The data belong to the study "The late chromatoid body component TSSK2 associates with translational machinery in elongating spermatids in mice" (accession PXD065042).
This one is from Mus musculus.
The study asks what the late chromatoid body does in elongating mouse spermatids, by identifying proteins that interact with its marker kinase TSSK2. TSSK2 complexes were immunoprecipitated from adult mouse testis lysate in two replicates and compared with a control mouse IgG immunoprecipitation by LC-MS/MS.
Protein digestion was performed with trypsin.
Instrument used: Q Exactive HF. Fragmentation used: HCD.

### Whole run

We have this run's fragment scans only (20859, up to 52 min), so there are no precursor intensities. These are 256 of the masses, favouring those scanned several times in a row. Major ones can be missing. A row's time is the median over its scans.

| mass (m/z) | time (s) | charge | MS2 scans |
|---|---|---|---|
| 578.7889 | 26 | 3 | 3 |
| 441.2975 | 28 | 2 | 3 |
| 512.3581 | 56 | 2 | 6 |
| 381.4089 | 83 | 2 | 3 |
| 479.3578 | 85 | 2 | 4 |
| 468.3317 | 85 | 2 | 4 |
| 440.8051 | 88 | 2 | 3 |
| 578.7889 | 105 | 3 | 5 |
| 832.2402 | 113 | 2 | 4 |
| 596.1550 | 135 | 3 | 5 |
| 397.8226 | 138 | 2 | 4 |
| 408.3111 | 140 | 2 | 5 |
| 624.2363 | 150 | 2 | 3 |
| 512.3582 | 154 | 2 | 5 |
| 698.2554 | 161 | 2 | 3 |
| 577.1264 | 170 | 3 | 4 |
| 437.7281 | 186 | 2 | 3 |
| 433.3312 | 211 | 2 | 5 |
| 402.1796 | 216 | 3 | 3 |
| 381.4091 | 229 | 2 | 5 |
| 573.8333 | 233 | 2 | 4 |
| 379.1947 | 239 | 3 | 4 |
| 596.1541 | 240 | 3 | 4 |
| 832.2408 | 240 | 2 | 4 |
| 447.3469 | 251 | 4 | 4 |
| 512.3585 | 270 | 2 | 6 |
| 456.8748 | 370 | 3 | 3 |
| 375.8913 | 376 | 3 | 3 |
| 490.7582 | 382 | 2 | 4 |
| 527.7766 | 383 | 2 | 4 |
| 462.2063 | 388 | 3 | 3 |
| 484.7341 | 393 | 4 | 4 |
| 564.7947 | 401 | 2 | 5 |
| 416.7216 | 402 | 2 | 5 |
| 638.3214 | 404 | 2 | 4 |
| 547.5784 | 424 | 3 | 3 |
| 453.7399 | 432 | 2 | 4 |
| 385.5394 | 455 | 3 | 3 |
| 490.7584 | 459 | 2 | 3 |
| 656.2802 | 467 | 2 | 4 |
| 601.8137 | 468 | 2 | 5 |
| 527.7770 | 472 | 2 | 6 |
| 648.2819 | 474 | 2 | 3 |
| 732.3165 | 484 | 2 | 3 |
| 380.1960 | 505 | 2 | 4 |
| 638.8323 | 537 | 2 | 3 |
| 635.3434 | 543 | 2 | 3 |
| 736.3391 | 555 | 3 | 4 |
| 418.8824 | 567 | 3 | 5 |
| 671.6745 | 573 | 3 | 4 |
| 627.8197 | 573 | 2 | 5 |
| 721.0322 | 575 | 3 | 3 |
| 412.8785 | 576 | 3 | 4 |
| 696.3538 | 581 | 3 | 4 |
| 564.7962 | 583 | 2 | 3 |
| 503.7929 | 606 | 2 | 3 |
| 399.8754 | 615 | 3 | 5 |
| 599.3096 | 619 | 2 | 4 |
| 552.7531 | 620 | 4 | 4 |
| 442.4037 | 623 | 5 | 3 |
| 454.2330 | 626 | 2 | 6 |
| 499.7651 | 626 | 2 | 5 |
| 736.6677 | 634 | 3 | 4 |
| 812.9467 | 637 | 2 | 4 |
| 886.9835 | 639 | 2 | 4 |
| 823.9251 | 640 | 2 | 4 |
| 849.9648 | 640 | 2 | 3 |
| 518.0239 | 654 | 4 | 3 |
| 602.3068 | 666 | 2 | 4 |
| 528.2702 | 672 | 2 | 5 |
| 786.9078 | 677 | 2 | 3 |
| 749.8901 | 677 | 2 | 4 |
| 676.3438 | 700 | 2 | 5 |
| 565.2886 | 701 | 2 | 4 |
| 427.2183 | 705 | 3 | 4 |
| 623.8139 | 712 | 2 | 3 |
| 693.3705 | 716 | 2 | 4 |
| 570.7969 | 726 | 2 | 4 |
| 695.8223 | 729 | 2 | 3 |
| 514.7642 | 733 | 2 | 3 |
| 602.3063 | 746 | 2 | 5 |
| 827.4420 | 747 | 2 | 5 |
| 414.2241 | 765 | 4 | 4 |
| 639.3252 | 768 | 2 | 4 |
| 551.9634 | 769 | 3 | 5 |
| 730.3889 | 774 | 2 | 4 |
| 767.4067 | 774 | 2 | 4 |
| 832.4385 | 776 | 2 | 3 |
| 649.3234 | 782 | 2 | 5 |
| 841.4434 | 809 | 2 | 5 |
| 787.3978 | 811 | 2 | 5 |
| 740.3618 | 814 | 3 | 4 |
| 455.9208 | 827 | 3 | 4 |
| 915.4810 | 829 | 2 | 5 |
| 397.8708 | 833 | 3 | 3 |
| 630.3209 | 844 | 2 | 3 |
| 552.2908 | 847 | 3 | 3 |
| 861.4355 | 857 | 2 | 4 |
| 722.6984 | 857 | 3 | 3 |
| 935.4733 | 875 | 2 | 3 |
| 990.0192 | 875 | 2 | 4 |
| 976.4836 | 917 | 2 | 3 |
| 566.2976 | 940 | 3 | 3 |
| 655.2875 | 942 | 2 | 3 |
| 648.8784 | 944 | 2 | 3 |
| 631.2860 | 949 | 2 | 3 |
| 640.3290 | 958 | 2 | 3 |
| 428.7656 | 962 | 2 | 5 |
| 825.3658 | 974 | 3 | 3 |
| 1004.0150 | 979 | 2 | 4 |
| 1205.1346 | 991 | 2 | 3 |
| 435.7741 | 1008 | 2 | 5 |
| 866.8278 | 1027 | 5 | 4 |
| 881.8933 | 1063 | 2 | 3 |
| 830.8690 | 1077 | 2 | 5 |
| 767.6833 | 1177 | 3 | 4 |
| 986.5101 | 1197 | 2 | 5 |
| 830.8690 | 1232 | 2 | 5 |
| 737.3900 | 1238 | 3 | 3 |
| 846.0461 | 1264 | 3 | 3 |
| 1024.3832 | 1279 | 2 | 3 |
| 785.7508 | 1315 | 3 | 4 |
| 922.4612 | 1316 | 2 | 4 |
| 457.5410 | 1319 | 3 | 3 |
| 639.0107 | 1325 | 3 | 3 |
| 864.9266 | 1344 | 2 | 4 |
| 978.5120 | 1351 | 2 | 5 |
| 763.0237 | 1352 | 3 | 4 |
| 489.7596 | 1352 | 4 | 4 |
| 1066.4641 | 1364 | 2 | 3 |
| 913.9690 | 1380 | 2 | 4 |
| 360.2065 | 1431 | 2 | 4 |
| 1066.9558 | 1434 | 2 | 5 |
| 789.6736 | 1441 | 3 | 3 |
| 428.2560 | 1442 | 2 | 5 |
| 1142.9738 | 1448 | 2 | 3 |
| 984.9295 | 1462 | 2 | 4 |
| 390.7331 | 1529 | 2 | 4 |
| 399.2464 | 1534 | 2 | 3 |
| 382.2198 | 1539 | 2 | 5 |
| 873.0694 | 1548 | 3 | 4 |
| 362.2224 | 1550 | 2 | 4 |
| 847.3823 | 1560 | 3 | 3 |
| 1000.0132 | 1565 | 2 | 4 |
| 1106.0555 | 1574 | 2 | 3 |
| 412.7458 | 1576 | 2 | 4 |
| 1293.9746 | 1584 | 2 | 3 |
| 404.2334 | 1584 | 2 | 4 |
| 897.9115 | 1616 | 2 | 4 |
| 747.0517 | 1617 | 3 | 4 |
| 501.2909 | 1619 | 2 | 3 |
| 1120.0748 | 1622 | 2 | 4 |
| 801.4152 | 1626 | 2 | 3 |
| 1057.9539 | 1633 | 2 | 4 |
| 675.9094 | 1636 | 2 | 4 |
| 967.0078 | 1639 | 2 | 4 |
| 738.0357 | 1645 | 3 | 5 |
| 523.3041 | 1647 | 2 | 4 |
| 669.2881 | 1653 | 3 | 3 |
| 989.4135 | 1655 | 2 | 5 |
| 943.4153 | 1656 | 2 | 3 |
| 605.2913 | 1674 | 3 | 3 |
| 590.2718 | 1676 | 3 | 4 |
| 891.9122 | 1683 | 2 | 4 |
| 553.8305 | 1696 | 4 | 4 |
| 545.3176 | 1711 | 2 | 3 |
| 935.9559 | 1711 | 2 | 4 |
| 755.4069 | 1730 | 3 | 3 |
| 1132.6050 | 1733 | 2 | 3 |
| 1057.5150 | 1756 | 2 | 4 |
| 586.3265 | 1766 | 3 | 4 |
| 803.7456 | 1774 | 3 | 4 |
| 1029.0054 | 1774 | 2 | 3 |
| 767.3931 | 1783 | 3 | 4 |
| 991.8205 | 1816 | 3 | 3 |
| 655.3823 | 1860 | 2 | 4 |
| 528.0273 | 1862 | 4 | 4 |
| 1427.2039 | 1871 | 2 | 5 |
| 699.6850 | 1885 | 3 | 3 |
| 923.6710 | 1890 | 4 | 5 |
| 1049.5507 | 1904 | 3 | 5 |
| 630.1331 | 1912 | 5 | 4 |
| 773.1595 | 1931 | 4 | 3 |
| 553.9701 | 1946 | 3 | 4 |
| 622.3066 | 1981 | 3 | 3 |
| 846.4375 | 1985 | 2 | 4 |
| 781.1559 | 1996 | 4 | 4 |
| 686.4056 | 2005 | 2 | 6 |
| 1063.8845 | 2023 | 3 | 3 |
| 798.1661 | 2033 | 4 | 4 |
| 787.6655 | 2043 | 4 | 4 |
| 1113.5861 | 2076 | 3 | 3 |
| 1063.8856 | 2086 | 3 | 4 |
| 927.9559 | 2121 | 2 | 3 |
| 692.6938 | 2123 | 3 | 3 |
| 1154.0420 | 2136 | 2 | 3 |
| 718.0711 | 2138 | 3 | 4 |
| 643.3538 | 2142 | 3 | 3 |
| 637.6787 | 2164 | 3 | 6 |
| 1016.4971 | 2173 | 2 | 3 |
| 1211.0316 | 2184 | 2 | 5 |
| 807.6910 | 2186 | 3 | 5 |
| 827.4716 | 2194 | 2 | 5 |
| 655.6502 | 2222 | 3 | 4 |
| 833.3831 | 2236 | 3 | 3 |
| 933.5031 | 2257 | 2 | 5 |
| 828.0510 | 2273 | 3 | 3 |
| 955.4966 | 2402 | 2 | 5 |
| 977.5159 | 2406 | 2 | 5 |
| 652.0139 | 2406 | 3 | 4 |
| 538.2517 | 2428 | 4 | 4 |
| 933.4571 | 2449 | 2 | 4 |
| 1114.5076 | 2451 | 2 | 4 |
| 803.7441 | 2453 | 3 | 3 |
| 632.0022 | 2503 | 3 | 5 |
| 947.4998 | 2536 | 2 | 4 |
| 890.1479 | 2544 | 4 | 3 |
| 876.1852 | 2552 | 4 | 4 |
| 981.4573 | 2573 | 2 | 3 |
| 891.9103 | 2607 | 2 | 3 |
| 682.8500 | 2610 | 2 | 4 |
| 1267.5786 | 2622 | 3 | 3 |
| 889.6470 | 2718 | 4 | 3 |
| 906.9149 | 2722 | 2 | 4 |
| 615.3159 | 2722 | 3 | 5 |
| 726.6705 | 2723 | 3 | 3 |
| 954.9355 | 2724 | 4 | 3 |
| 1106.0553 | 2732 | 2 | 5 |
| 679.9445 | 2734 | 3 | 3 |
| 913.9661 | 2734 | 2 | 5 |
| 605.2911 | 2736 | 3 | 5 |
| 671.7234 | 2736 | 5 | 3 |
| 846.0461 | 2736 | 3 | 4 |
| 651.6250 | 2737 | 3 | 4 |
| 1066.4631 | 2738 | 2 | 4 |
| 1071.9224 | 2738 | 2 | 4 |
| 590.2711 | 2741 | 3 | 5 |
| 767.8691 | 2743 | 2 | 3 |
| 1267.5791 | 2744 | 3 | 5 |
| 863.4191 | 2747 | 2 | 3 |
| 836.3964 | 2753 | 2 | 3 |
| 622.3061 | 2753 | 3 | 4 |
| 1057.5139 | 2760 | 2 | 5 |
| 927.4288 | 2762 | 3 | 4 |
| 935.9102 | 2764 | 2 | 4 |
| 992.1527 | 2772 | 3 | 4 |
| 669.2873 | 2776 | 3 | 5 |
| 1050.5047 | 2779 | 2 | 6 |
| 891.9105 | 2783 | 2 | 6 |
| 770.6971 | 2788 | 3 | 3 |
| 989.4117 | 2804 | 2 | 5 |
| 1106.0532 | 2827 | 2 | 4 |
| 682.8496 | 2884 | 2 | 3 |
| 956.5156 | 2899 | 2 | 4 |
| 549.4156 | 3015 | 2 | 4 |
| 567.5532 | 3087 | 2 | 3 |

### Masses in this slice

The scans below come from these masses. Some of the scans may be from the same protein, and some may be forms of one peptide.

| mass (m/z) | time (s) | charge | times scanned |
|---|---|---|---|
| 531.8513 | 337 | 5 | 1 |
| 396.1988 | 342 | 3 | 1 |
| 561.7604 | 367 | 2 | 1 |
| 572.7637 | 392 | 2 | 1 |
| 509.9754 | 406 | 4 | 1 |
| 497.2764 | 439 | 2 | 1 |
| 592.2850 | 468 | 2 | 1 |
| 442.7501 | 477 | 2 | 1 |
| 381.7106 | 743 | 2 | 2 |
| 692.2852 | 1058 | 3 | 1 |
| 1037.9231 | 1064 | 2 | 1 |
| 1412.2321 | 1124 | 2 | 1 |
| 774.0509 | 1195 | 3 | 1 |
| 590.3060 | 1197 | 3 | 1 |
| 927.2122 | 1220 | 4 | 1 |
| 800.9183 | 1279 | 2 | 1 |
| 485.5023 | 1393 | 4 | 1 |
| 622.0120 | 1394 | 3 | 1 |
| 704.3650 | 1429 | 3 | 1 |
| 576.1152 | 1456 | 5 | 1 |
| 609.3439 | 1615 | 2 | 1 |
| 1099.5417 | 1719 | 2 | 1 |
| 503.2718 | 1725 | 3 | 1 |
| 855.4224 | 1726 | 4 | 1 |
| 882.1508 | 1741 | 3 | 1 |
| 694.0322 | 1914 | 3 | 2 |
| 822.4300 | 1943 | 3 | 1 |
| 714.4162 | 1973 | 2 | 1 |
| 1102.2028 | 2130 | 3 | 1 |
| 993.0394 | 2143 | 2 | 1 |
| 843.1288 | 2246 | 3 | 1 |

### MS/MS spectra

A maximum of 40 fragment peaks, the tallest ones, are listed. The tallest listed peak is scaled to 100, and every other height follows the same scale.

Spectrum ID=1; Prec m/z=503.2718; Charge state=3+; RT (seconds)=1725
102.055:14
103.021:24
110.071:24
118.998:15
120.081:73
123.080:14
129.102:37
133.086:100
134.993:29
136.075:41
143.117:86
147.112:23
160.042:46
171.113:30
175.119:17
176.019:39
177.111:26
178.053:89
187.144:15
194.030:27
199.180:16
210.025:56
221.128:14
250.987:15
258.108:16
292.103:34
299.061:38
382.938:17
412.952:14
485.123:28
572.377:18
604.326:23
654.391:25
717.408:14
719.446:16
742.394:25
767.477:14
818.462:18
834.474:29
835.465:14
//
Annotation: y1 +K = 147.11, y5 = 604.33, y6 +I = 717.41, y7 +T = 818.46, y1-H2O = 129.10, a2 = 221.13, E immonium = 102.06, F immonium = 120.08
Candidate: FTAGEIATIQELSK
Assignment confidence: probable
Source protein: Intraflagellar transport-associated protein (Iftap, Q9CQI4)

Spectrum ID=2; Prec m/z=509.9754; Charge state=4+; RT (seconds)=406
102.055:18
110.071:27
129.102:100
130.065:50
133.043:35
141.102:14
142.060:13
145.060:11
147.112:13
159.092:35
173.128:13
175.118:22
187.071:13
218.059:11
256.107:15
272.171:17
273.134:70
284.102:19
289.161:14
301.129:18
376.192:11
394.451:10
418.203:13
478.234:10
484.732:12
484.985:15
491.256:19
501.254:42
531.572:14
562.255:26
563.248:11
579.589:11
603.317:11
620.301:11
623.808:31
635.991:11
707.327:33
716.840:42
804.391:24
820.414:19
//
Annotation: y1 +R = 175.12, y2 +N = 289.16, y3 +E = 418.20, y5 +GK = 603.32, y7 +SN = 804.39, y11^2 = 623.81, y13^2 +GE = 716.84, y13^3 = 478.23, y14^3 +C[+57.0215] = 531.57, y16^3 +SG = 579.59, b2 +NW = 301.13, b2-NH3 = 284.10, a2 = 273.13, E immonium = 102.06, C(cam) immonium = 133.04, W immonium = 159.09
Candidate: NWSGC[+57.0215]GEGEQKSNGKENR
Assignment confidence: confident
Source protein: Telomerase-binding protein EST1A (Smg6, P61406)

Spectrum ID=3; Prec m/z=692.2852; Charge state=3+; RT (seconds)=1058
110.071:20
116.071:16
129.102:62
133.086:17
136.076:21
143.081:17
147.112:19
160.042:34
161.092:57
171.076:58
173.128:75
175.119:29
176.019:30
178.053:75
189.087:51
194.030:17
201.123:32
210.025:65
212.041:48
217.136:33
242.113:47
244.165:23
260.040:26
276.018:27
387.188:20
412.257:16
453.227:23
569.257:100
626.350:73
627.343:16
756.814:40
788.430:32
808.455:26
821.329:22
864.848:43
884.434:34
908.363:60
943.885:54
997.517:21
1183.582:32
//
Annotation: y1 +R = 175.12, y3 +FM = 453.23, y10^2 = 569.26, y13^2 +MED = 756.81, y14^2 +E = 821.33, y15^2 +S = 864.85, y16^2 +S = 908.36, y17^2 +A = 943.89, b2 +TS = 189.09, b2-H2O = 171.08, b3-H2O = 242.11, a2 = 161.09
Candidate: TSASSEMEDGPSGRDDFMR
Assignment confidence: probable
Source protein: RNA helicase (Ddx4, Q3V086)

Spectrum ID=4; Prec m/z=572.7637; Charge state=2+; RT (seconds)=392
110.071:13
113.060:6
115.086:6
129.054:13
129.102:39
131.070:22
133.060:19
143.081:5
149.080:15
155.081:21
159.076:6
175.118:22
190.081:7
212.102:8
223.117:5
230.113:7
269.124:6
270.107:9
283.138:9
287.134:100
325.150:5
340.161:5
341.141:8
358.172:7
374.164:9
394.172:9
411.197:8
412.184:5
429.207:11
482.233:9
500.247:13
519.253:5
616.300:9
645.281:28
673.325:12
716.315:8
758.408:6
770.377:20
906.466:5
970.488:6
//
Annotation: y1 +N = 133.06, y2 +G = 190.08, y3 +P = 287.13, y4 +S = 374.16, y7 +PSS = 645.28, y8 +A = 716.32, b2 +AA = 143.08, b3 +S = 230.11, b5 +AQ = 429.21, b6 +A = 500.25, y3-H2O = 269.12, y3-NH3 = 270.11, b3-H2O = 212.10, b4-H2O = 283.14, b5-H2O = 411.20, b5-NH3 = 412.18, b6-H2O = 482.23, a2 = 115.09, int PG = 155.08, int AS = 159.08, int ASAQ = 358.17
Candidate: AASAQAPSSSPGN
Assignment confidence: confident
Source protein: Ensconsin (Map7, O88735)

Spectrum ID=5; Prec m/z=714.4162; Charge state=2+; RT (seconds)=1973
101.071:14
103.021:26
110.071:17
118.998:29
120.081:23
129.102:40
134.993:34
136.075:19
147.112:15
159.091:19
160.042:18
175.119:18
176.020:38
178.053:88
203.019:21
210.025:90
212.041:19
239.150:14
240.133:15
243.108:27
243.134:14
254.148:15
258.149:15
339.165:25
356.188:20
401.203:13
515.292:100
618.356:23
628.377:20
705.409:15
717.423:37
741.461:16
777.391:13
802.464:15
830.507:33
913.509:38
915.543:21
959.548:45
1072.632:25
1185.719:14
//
Annotation: y1 +R = 175.12, y5 = 618.36, y6 +V = 717.42, y7 +I = 830.51, y8 +E = 959.55, y9 +L = 1072.63, y10 +L = 1185.72, b2 +QN = 243.11, b3 +L = 356.19, b3-NH3 = 339.17, a1 = 101.07, precursor-H2O^2 = 705.41
Candidate: QNLLEIVTLQTR
Assignment confidence: confident
Source protein: Coiled-coil domain-containing protein 40 (Ccdc40, Q8BI79)

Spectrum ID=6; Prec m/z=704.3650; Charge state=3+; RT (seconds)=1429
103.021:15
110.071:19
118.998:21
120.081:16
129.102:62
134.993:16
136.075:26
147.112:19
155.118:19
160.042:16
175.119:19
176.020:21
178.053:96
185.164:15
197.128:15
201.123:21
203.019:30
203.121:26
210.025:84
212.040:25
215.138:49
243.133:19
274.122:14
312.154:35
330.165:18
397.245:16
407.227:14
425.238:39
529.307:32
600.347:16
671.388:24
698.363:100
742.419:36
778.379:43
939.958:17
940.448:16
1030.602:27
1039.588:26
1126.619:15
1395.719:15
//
Annotation: y1 +K = 147.11, y4 +PER = 529.31, y5 +A = 600.35, y6 +A = 671.39, y7 +A = 742.42, y10 +PTV = 1039.59, y11 +S = 1126.62, y14 +PGD = 1395.72, y14^2 = 698.36, y15^2 +C[+57.0215] = 778.38, b2 +EL = 243.13, b3 +S = 330.17, y1-H2O = 129.10, b3-H2O = 312.15, b4-H2O = 425.24, a2 = 215.14, int LS = 201.12, int LC[+57.0215] = 274.12
Candidate: ELSLLC[+57.0215]PGDSPTVAAAPERK
Assignment confidence: confident
Source protein: Actin-like protein 7B (Actl7b, Q9QY83)

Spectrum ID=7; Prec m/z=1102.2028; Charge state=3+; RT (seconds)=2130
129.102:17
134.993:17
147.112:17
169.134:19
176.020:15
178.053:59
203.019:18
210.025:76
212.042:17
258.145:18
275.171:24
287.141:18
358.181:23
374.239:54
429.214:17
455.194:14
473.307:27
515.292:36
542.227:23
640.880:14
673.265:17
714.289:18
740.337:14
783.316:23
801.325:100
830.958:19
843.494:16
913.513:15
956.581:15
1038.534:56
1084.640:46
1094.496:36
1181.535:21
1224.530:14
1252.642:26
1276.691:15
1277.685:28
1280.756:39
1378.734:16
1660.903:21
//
Annotation: y1 +K = 147.11, y2 +Q = 275.17, y3 +V = 374.24, y4 +V = 473.31, y7 +QEL = 843.49, y8 +L = 956.58, y10 +GA = 1084.64, y12 +PV = 1280.76, y12^2 = 640.88, y23^2 = 1252.64, b5 = 542.23, b6 +M = 673.27, b7 +Q = 801.33, b10 +PPV = 1094.50, b11 +S = 1181.54, y1-H2O = 129.10, y2-NH3 = 258.15, b7-H2O = 783.32, int PPME = 455.19, int PPMEMQ = 714.29
Candidate: SPPMEMQPPVSPQQSEC[+57.0215]NPVGALQELVVQK
Assignment confidence: probable
Source protein: RISC-loading complex subunit TARBP2 (Tarbp2, P97473)

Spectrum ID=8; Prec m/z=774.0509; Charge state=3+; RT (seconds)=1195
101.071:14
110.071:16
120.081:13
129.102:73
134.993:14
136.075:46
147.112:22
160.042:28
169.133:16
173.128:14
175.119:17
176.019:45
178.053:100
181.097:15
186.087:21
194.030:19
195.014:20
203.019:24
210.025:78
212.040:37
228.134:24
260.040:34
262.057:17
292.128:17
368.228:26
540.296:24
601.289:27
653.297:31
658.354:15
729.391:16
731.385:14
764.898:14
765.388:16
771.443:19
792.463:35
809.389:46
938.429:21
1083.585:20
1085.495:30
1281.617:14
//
Annotation: y1 +R = 175.12, y5 = 653.30, y7 +GV = 809.39, y8 +E = 938.43, y9 +F = 1085.50, y11 +PV = 1281.62, b2 +GQ = 186.09, Q immonium = 101.07, F immonium = 120.08, Y immonium = 136.08
Candidate: GQTTGKGPPQSPVFEGVYNNSR
Assignment confidence: probable
Source protein: Ataxin-2-like protein (Atxn2l, Q7TQH0)

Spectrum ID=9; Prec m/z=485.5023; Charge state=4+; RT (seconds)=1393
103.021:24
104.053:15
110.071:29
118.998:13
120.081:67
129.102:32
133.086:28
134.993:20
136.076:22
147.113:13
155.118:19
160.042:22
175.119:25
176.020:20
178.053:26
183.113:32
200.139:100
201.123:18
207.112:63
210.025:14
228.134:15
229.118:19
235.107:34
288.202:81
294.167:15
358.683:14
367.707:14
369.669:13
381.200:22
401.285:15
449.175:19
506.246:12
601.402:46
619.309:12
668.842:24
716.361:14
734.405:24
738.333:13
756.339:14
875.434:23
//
Annotation: y1 +R = 175.12, y2 +I = 288.20, y7 = 875.43, y11^2 = 668.84, b2 +NI = 228.13, a2 = 200.14, H immonium = 110.07, F immonium = 120.08
Candidate: NILDFPQHVSPC[+57.0215]KDIR
Assignment confidence: probable
Source protein: Thimet oligopeptidase (Thop1, Q8C1A5)

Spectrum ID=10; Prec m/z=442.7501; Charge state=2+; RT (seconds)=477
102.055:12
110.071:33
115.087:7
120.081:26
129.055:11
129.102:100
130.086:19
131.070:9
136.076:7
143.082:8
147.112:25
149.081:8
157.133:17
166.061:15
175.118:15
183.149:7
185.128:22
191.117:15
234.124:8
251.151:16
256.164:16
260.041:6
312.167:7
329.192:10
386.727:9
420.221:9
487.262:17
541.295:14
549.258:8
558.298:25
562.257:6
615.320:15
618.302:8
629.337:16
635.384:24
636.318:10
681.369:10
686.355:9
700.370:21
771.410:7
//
Annotation: y1 +R = 175.12, y3 +PG = 329.19, y5 +SA = 487.26, y6 +A = 558.30, y7 +A = 629.34, y8 +A = 700.37, y9 +A = 771.41, b2 +LA = 185.13, b3 +A = 256.16, y3-NH3 = 312.17, a2 = 157.13
Candidate: LAAAASAPGR
Assignment confidence: confident
Source protein: SH3 domain-containing protein 21 (Sh3d21, Q7TSG5)

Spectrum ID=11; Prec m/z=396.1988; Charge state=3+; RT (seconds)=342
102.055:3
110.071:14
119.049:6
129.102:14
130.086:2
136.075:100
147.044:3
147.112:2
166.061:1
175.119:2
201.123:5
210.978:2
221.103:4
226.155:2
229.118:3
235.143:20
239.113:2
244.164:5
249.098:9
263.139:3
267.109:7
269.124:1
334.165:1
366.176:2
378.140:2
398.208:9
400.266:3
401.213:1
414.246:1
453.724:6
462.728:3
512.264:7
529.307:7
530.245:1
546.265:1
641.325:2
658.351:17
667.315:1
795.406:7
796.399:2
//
Annotation: y1 +K = 147.11, y2 +P = 244.16, y3 +R = 400.27, y4 +E = 529.31, y5 +E = 658.35, y6 +H = 795.41, y6^2 = 398.21, y7^2 +E = 462.73, y8^2 +V = 512.26, b2 +YV = 263.14, y1-H2O = 129.10, y1-NH3 = 130.09, y2-H2O = 226.16, y5-NH3 = 641.33, y7-H2O^2 = 453.72, a2 = 235.14, int VE-CO = 201.12, int VE = 229.12, int EH-CO = 239.11, int EH-H2O = 249.10, int EH = 267.11, int VEH = 366.18, E immonium = 102.06, H immonium = 110.07, Y immonium = 136.08
Candidate: YVEHEERPK
Assignment confidence: confident
Source protein: Heat shock 70 kDa protein 4L (Hspa4l, P48722)

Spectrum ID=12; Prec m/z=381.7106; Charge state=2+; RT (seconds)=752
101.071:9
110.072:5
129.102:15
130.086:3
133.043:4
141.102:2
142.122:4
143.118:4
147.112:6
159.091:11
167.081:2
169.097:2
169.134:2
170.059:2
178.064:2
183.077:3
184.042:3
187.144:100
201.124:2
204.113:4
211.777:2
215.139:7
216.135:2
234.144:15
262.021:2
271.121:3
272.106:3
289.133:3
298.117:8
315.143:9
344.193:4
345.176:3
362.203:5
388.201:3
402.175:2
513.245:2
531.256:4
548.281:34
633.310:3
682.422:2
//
Annotation: y1 +K = 147.11, y4 +GTG = 362.20, y5 +W = 548.28, b2 +TL = 215.14, y1-H2O = 129.10, y1-NH3 = 130.09, y4-H2O = 344.19, y4-NH3 = 345.18, y5-NH3 = 531.26, a2 = 187.14, int WGTG = 402.18, W immonium = 159.09
Candidate: TLWGTGK
Assignment confidence: possible
Source protein: Predicted gene, EG667693 (Spata31e4, B7ZWJ3), if the peptide is right

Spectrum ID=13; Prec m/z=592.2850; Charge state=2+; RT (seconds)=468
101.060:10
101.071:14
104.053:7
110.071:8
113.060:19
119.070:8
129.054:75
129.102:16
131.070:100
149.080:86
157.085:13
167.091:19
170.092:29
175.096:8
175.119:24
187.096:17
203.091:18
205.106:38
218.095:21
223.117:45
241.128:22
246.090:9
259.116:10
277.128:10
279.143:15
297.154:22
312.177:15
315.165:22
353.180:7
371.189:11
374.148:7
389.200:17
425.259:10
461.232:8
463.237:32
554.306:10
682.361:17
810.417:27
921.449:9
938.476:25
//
Annotation: y1 +R = 175.12, y2 +H = 312.18, y3 +L = 425.26, y4 +E = 554.31, y5 +Q = 682.36, y6 +Q = 810.42, y7 +Q = 938.48, b2 +NM = 246.09, b3 +Q = 374.15, y7-NH3 = 921.45, y7-NH3^2 = 461.23, a2 = 218.10, int QEL-H2O = 353.18, int QEL = 371.19, Q immonium = 101.07, M immonium = 104.05, H immonium = 110.07
Candidate: NMQQQELHR
Assignment confidence: confident
Source protein: Telomerase-binding protein EST1A (Smg6, P61406)

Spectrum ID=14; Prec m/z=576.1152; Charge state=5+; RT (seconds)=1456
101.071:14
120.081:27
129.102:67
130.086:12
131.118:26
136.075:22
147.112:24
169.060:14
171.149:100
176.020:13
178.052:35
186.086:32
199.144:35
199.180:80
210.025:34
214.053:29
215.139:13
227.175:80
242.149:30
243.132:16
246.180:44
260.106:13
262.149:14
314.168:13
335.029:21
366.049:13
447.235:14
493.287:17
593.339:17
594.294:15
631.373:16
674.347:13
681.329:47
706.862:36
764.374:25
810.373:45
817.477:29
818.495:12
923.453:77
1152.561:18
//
Annotation: y1 +K = 147.11, y5 = 631.37, y7 +SV = 817.48, b2 +LQ = 242.15, y1-H2O = 129.10, y1-NH3 = 130.09, Q immonium = 101.07
Candidate: LQQELVQVTHEREEQLVSVDQLKK
Assignment confidence: possible
Source protein: Coiled-coil domain-containing protein 40 (Ccdc40, Q8BI79), if the peptide is right

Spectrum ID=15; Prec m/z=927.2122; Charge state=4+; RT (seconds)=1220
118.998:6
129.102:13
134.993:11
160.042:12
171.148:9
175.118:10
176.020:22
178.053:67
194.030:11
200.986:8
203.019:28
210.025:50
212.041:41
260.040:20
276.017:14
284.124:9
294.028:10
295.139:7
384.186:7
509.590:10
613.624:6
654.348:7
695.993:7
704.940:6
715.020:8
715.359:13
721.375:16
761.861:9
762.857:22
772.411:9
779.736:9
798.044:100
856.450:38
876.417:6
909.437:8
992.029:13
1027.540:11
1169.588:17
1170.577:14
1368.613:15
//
Annotation: y15^2 = 772.41, y17^2 +PA = 856.45, y20^2 +GTL = 992.03, y21^2 +A = 1027.54, y24^3 +PGE = 779.74, b14 = 1368.61, b16^2 +PG = 761.86, y1-H2O = 129.10, y14-NH3^2 = 715.36
Candidate: NSPSPKPMGTAQGDPGEAGTLPAPEAAGIRDTGSTQLK isolated at M+1
Assignment confidence: possible
Source protein: Actin-like protein 7B (Actl7b, Q9QY83), if the peptide is right

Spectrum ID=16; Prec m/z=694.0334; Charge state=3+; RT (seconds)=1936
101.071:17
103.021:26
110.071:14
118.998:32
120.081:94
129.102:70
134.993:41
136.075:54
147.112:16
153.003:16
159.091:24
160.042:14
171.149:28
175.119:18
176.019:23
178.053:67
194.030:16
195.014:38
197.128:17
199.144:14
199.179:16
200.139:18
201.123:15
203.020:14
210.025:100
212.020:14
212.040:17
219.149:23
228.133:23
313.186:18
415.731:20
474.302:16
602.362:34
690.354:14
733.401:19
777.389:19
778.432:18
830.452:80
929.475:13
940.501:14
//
Annotation: y1 +R = 175.12, y4 +VVT = 474.30, y5 +Q = 602.36, y6 +M = 733.40, y7 +P = 830.45, y7^2 = 415.73, b8 = 940.50, y11-H2O^2 = 690.35, Q immonium = 101.07, F immonium = 120.08, Y immonium = 136.08
Candidate: VDQNLLKEYFPMQVVTR
Assignment confidence: probable
Source protein: Thimet oligopeptidase (Thop1, Q8C1A5)

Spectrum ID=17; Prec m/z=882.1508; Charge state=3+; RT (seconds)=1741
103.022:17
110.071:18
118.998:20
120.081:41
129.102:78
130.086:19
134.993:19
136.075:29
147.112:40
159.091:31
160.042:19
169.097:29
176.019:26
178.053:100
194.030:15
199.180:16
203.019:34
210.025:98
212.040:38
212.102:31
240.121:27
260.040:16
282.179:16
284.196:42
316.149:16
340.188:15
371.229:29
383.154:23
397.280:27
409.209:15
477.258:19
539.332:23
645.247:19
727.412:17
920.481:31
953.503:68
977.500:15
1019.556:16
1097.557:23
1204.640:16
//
Annotation: y5 = 539.33, y7 +ST = 727.41, y9 +PE = 953.50, y9^2 = 477.26, y11 +GS = 1097.56, b3 +GIL = 284.20, b4 +I = 397.28, H immonium = 110.07
Candidate: GILILPAHTALSVSSSGSPESTPLGPR
Assignment confidence: possible
Source protein: Telomerase-binding protein EST1A (Smg6, P61406), if the peptide is right

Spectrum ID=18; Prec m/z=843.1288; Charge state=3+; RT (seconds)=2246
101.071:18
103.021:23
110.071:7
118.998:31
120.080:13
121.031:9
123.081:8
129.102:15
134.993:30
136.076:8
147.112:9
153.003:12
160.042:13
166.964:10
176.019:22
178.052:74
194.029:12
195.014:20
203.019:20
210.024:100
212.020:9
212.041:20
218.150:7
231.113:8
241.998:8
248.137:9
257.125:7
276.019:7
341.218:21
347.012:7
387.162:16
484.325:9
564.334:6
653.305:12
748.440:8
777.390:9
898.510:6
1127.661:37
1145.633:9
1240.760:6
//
Annotation: y1 +K = 147.11, y2 +A = 218.15, y10 = 1127.66, y10^2 = 564.33, y11 +L = 1240.76, y16^2 = 898.51, y1-H2O = 129.10, b3-NH3 = 387.16, a1 = 101.07, a2 = 248.14, F immonium = 120.08
Candidate: QFQSQLADLQQLPDILKITEAK
Assignment confidence: possible
Source protein: Outer dense fiber protein 2 (Odf2, A3KGV1), if the peptide is right

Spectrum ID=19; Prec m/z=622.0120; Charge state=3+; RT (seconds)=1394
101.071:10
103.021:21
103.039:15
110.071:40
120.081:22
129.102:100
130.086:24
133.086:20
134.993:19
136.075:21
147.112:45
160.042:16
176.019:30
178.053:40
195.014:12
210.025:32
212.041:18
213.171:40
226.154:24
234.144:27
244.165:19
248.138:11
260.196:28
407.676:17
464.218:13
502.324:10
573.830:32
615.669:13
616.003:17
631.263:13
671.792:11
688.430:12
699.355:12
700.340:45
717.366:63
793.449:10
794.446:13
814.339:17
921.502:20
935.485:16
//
Annotation: y1 +K = 147.11, y2 +S = 234.14, y7 = 793.45, y8 +Q = 921.50, y10^2 +PK = 573.83, y14^2 = 794.45, b6 = 717.37, y1-H2O = 129.10, y1-NH3 = 130.09, b6-H2O = 699.36, b6-NH3 = 700.34, a1 = 101.07, a2 = 248.14, precursor-H2O^3 = 615.67, precursor-NH3^3 = 616.00, F immonium = 120.08
Candidate: QFLGRDPKQDAFLLSK isolated at M+1
Assignment confidence: probable
Source protein: Thimet oligopeptidase (Thop1, Q8C1A5)

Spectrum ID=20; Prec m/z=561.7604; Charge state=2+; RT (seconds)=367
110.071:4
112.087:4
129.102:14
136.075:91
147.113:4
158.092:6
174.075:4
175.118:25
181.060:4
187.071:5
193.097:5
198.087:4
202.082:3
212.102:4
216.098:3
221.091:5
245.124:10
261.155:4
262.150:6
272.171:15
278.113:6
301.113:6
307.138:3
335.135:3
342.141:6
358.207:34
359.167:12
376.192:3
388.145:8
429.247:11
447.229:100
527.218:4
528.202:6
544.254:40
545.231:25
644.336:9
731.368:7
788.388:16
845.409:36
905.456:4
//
Annotation: y1 +K = 147.11, y2 +N = 261.16, y3 +P = 358.21, y4 +A = 429.25, y6 +SQ = 644.34, y7 +S = 731.37, y8 +G = 788.39, y9 +G = 845.41, b3 +GGY = 278.11, b4 +G = 335.14, y1-H2O = 129.10, a4 = 307.14, int GGS = 202.08, Y immonium = 136.08
Candidate: GGYGGSSQAPNK
Assignment confidence: confident
Source protein: Ubiquitin-associated protein 2 (Ubap2, Q91VX2)

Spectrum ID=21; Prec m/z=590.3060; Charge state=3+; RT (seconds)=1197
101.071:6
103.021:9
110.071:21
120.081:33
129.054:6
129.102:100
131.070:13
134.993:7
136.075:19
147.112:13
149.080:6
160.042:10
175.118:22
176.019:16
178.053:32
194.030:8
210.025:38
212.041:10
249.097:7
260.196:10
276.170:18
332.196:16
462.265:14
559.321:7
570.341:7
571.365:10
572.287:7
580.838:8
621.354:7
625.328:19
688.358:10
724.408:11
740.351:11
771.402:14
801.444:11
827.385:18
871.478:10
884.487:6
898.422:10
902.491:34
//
Annotation: y1 +R = 175.12, y4 +SIS = 462.27, y5 +Y = 625.33, y6 +D = 740.35, y7 +S = 827.39, y8 +A = 898.42, b5 = 570.34, b7 +PG = 724.41, b8 +F = 871.48, Q immonium = 101.07, F immonium = 120.08, Y immonium = 136.08
Candidate: ATLRQPGFASDYSISR
Assignment confidence: confident
Source protein: Tudor domain-containing protein 7 (Tdrd7, Q8K1H1)

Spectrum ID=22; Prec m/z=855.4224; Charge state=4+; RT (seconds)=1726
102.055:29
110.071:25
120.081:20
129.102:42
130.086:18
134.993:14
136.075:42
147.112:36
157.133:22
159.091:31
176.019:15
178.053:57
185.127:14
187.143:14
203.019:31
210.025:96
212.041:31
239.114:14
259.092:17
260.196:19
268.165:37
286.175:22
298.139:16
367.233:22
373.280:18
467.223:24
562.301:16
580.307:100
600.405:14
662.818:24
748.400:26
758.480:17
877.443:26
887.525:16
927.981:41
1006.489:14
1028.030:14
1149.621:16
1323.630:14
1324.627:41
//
Annotation: y1 +K = 147.11, y2 +I = 260.20, y3 +L = 373.28, y3^2 = 187.14, y6 +AGV = 600.41, y8 +SA = 758.48, y9 +E = 887.53, y20^2 = 927.98, y22^2 +SL = 1028.03, b2 +HT = 239.11, b4 +EV = 467.22, b5 +L = 580.31, b7 +PA = 748.40, b8 +E = 877.44, b9 +E = 1006.49, y1-H2O = 129.10, y1-NH3 = 130.09, b5-H2O = 562.30, int AL-CO = 157.13, int AL = 185.13, int EE = 259.09, int PAE = 298.14, E immonium = 102.06, H immonium = 110.07
Candidate: HTEVLPAEEENDSLGTESSHGAGALESAAGVLIK
Assignment confidence: probable
Source protein: Enhancer of mRNA-decapping protein 4 (Edc4, Q3UJB9)

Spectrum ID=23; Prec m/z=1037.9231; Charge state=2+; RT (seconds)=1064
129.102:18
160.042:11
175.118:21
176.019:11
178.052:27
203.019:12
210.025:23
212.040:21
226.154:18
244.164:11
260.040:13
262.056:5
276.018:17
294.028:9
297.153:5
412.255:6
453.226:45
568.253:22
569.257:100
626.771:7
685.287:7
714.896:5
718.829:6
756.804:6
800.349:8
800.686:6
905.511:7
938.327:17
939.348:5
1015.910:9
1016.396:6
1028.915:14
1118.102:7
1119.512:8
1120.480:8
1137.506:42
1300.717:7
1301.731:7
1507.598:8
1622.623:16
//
Same neutral mass as scan 3, in a different charge state and at about the same time. Shared peaks include scan 3's y1, y3, y10^2 and y13^2.
Annotation: y1 +R = 175.12, y3 +FM = 453.23, y4 +D = 568.25, y10 = 1137.51, y10^2 = 569.26, y11^2 +D = 626.77, y13^2 +ME = 756.80, b15 = 1507.60, b16 +D = 1622.62, y10-NH3 = 1120.48, precursor-H2O^2 = 1028.92
Candidate: TSASSEMEDGPSGRDDFMR
Assignment confidence: probable
Source protein: RNA helicase (Ddx4, Q3V086)

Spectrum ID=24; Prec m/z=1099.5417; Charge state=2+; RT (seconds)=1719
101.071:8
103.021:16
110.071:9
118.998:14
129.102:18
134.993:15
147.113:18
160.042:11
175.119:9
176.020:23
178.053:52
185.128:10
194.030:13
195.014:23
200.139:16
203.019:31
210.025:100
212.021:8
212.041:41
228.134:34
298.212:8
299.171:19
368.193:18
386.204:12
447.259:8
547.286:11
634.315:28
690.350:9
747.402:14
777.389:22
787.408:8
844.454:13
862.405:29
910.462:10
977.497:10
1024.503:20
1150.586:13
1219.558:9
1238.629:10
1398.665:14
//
Annotation: y1 +K = 147.11, y5 = 547.29, y6 +S = 634.32, y7 +I = 747.40, y8 +Y = 910.46, y9 +N = 1024.50, y11 +TI = 1238.63, y12 +C[+57.0215] = 1398.67, b2 +NL = 228.13, b3 +A = 299.17, b4 +S = 386.20, y1-H2O = 129.10, b4-H2O = 368.19, a2 = 200.14, Q immonium = 101.07
Candidate: NLASLSDVC[+57.0215]TINYISGNTQK
Assignment confidence: confident
Source protein: Tudor domain-containing protein 7 (Tdrd7, Q8K1H1)

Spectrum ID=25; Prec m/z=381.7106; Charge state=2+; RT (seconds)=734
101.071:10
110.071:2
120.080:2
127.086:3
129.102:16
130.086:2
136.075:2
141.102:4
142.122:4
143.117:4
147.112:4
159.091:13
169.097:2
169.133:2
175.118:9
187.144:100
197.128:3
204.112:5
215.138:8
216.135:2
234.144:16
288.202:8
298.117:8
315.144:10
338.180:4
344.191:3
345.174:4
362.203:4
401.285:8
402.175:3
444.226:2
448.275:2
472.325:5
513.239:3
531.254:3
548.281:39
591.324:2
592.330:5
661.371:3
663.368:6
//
Annotation: y1 +K = 147.11, y4 +GTG = 362.20, y5 +W = 548.28, y6 +L = 661.37, b2 +TL = 215.14, y1-H2O = 129.10, y1-NH3 = 130.09, y4-H2O = 344.19, y4-NH3 = 345.17, y5-NH3 = 531.25, b2-H2O = 197.13, a2 = 187.14, int WGTG = 402.18, W immonium = 159.09
Candidate: TLWGTGK
Assignment confidence: likely
Source protein: Predicted gene, EG667693 (Spata31e4, B7ZWJ3), if the peptide is right

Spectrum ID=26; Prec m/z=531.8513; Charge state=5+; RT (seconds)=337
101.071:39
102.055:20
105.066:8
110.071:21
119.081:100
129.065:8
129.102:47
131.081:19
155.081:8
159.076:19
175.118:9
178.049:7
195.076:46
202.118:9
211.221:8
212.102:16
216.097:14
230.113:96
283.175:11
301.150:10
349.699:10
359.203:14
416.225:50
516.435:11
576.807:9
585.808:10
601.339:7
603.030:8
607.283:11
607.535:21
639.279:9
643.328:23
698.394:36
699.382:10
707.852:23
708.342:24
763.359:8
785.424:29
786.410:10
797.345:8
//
Annotation: y1 +R = 175.12, y3 +PS = 359.20, y4 +G = 416.23, y6 +GK = 601.34, y7 +P = 698.39, y7^2 = 349.70, y8 +S = 785.42, y11^2 +EQK = 585.81, y12^2 +D = 643.33, y13^2 +E = 707.85, b2 +TQ = 230.11, b3 +A = 301.15, y11-H2O^2 = 576.81, b2-H2O = 212.10, a2 = 202.12, int AS-CO = 131.08, int PG = 155.08, int AS = 159.08, int SQ = 216.10, int PGK = 283.18, Q immonium = 101.07, E immonium = 102.06, H immonium = 110.07
Candidate: TQASQQHSASSQEDEQKSPGKGPSR
Assignment confidence: probable
Source protein: SH3 domain-containing protein 21 (Sh3d21, Q7TSG5)

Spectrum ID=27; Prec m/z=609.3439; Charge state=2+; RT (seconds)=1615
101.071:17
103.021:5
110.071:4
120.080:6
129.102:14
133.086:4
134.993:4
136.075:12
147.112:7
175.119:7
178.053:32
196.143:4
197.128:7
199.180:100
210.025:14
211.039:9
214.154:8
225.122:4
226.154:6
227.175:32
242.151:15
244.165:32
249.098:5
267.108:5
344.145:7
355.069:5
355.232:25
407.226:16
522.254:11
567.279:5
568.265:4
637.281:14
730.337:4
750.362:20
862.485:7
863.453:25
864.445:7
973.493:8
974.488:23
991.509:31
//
Annotation: y1 +K = 147.11, y2 +P = 244.17, y3 +Y = 407.23, y4 +D = 522.25, y5 +D = 637.28, y6 +L = 750.36, y7 +L = 863.45, y8 +Q = 991.51, b2 +II = 227.18, b3 +Q = 355.23, y1-H2O = 129.10, y2-H2O = 226.15, y8-H2O = 973.49, y8-NH3 = 974.49, a2 = 199.18, int IQ-CO = 214.15, int IQ = 242.15, int LDD = 344.15, Q immonium = 101.07, Y immonium = 136.08
Candidate: IIQLLDDYPK
Assignment confidence: confident
Source protein: Large ribosomal subunit protein uL10 (Rplp0, P14869)

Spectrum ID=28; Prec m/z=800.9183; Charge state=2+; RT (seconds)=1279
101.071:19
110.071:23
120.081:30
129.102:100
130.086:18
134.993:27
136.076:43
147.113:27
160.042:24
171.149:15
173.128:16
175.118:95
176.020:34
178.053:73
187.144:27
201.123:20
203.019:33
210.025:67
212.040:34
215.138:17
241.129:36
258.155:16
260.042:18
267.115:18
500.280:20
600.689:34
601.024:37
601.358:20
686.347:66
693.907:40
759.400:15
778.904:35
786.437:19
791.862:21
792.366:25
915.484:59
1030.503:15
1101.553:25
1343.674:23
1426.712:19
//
Annotation: y1 +R = 175.12, y7 = 786.44, y8 +E = 915.48, y9 +D = 1030.50, y10 +A = 1101.55, y12 +LE = 1343.67, b2 +TR = 258.16, b4 +LE = 500.28, b6 +AD = 686.35, b13 = 1426.71, b2-NH3 = 241.13, Q immonium = 101.07
Candidate: TRLEADEVAAQLER
Assignment confidence: probable
Source protein: Outer dense fiber protein 2 (Odf2, A3KGV1)

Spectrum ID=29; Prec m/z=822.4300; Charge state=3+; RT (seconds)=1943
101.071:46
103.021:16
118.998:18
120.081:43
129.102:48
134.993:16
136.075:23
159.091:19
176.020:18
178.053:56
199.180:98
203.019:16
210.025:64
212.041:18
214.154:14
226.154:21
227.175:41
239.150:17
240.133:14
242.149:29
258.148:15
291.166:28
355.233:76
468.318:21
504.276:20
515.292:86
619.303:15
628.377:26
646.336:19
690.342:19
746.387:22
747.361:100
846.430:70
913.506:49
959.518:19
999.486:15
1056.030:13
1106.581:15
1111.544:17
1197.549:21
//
Annotation: y3 +GSK = 291.17, y5 +NV = 504.28, y6 +D = 619.30, y7 +A = 690.34, y8 +G = 747.36, y9 +V = 846.43, y10 +I = 959.52, y11 +F = 1106.58, y14^2 +PKC[+57.0215] = 746.39, y18^2 = 999.49, y19^2 +L = 1056.03, b2 +II = 227.18, b3 +Q = 355.23, b4 +L = 468.32, y1-H2O = 129.10, y20-NH3^2 = 1111.54, a2 = 199.18, int IQ-CO = 214.15, int PK = 226.15, int IQ = 242.15, int PKC[+57.0215]FI = 646.34, Q immonium = 101.07, F immonium = 120.08, Y immonium = 136.08
Candidate: IIQLLDDYPKC[+57.0215]FIVGADNVGSK
Assignment confidence: confident
Source protein: Large ribosomal subunit protein uL10 (Rplp0, P14869)

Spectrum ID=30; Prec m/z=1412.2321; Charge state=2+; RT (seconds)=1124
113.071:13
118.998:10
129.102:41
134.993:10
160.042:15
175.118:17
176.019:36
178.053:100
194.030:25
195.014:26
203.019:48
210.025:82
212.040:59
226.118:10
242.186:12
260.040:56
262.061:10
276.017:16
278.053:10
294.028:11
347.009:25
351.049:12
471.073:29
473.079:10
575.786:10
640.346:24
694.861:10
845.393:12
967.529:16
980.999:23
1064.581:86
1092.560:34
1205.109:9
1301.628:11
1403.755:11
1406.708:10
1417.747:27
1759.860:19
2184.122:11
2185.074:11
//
Annotation: y1 +R = 175.12, y9 = 967.53, y10 +P = 1064.58, y13 +PQQ = 1417.75, y20 = 2184.12, y20^2 = 1092.56, y22^2 +PQ = 1205.11, b5 = 640.35, b12 = 1406.71, b15 +PQQ = 1759.86
Candidate: [+42.0106]-MLKPQPPQQTSQPQQPPPTQQAVAR
Assignment confidence: probable
Source protein: Ataxin-2-like protein (Atxn2l, Q7TQH0)

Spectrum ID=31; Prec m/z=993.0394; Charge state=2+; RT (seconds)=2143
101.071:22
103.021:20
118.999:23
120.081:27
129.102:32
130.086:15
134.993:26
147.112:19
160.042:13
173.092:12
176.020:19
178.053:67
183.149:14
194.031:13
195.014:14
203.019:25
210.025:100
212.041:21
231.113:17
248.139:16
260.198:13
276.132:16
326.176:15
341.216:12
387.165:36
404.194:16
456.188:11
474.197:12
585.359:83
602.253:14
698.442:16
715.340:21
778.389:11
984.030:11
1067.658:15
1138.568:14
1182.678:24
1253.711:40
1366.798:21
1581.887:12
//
Annotation: y1 +K = 147.11, y2 +L = 260.20, y5 +PDI = 585.36, y6 +L = 698.44, y9 +LQQ = 1067.66, y10 +D = 1182.68, y11 +A = 1253.71, y12 +L = 1366.80, y14 +SQ = 1581.89, b2 +QF = 276.13, b3 +Q = 404.19, y1-H2O = 129.10, y1-NH3 = 130.09, b3-NH3 = 387.17, b4-NH3 = 474.20, b5-NH3 = 602.25, b6-NH3 = 715.34, a1 = 101.07, a2 = 248.14, precursor-H2O^2 = 984.03, F immonium = 120.08
Candidate: QFQSQLADLQQLPDILK
Assignment confidence: confident
Source protein: Outer dense fiber protein 2 (Odf2, A3KGV1)

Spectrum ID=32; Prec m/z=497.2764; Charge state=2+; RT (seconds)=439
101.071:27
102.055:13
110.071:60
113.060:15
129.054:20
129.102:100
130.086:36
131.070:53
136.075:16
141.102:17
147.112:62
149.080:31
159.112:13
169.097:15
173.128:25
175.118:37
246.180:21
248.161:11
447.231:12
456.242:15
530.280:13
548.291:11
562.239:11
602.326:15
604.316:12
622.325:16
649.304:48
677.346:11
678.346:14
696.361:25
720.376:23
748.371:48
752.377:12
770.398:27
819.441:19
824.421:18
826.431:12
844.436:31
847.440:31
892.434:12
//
Annotation: y1 +K = 147.11, y2 +V = 246.18, b5 = 649.30, b6 +V = 748.37, b7 +V = 847.44, y1-H2O = 129.10, y1-NH3 = 130.09, a6 = 720.38, a7 = 819.44, Q immonium = 101.07, Y immonium = 136.08
Candidate: SRYNQVVK
Assignment confidence: probable
Source protein: Outer dense fiber protein 2 (Odf2, A3KGV1)

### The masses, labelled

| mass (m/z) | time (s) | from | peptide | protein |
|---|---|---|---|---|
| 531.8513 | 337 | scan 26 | TQASQQHSASSQEDEQKSPGKGPSR | Sh3d21 |
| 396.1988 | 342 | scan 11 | YVEHEERPK | Hspa4l |
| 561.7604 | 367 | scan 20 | GGYGGSSQAPNK | Ubap2 |
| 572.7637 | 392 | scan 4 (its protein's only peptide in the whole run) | AASAQAPSSSPGN | Map7 (rests on one peptide) |
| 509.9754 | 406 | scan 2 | NWSGC[+57.0215]GEGEQKSNGKENR | Smg6 |
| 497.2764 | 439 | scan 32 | SRYNQVVK | Odf2 |
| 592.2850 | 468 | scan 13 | NMQQQELHR | Smg6 |
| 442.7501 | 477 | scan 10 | LAAAASAPGR | Sh3d21 |
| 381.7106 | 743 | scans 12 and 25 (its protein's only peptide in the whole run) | TLWGTGK (uncertain) | Spata31e4, if the peptide is right (rests on one peptide) |
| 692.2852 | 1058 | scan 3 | TSASSEMEDGPSGRDDFMR | Ddx4 |
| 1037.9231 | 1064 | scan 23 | TSASSEMEDGPSGRDDFMR | Ddx4 |
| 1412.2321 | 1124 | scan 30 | [+42.0106]-MLKPQPPQQTSQPQQPPPTQQAVAR | Atxn2l |
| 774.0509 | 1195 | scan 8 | GQTTGKGPPQSPVFEGVYNNSR | Atxn2l |
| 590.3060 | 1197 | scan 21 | ATLRQPGFASDYSISR | Tdrd7 |
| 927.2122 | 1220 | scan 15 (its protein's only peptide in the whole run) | NSPSPKPMGTAQGDPGEAGTLPAPEAAGIRDTGSTQLK isolated at M+1 (uncertain) | Actl7b, if the peptide is right (rests on one peptide) |
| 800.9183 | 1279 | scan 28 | TRLEADEVAAQLER | Odf2 |
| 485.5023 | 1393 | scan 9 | NILDFPQHVSPC[+57.0215]KDIR | Thop1 |
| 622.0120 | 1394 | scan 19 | QFLGRDPKQDAFLLSK isolated at M+1 | Thop1 |
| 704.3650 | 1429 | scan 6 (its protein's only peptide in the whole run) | ELSLLC[+57.0215]PGDSPTVAAAPERK | Actl7b (rests on one peptide) |
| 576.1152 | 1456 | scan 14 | LQQELVQVTHEREEQLVSVDQLKK (uncertain) | Ccdc40, if the peptide is right |
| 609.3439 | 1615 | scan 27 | IIQLLDDYPK | Rplp0 |
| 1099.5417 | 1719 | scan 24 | NLASLSDVC[+57.0215]TINYISGNTQK | Tdrd7 |
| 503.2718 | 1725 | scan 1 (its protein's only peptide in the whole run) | FTAGEIATIQELSK | Iftap (rests on one peptide) |
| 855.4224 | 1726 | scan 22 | HTEVLPAEEENDSLGTESSHGAGALESAAGVLIK | Edc4 |
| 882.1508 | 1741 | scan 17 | GILILPAHTALSVSSSGSPESTPLGPR (uncertain) | Smg6, if the peptide is right |
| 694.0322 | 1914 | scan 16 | VDQNLLKEYFPMQVVTR | Thop1 |
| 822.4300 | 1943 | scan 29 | IIQLLDDYPKC[+57.0215]FIVGADNVGSK | Rplp0 |
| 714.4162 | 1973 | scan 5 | QNLLEIVTLQTR | Ccdc40 |
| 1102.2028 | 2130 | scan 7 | SPPMEMQPPVSPQQSEC[+57.0215]NPVGALQELVVQK | Tarbp2 |
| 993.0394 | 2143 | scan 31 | QFQSQLADLQQLPDILK | Odf2 |
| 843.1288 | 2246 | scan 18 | QFQSQLADLQQLPDILKITEAK (uncertain) | Odf2, if the peptide is right |

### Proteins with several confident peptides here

- Scans 2 and 13: 2 peptides of Telomerase-binding protein EST1A (Smg6, P61406). These scans cover residues 329-346 and 574-582 of its 1418 residues. Scan 17 may belong here too.
- Scans 8 and 30: 2 peptides of Ataxin-2-like protein (Atxn2l, Q7TQH0). These scans cover residues 1-25 and 99-120 of its 1049 residues.
- Scans 9, 16 and 19: 3 peptides of Thimet oligopeptidase (Thop1, Q8C1A5). These scans cover residues 80-95, 351-367 and 660-675 of its 687 residues.
- Scans 10 and 26: 2 peptides of SH3 domain-containing protein 21 (Sh3d21, Q7TSG5). These scans cover residues 161-170 and 210-234 of its 549 residues.
- Scans 21 and 24: 2 peptides of Tudor domain-containing protein 7 (Tdrd7, Q8K1H1). These scans cover residues 121-136 and 368-387 of its 1086 residues.
- Scans 27 and 29: 2 peptides of Large ribosomal subunit protein uL10 (Rplp0, P14869). These scans cover residues 17-38 of its 317 residues.
- Scans 28, 31 and 32: 3 peptides of Outer dense fiber protein 2 (Odf2, A3KGV1). These scans cover residues 446-453, 553-566 and 588-604 of its 830 residues. Scan 18 may belong here too.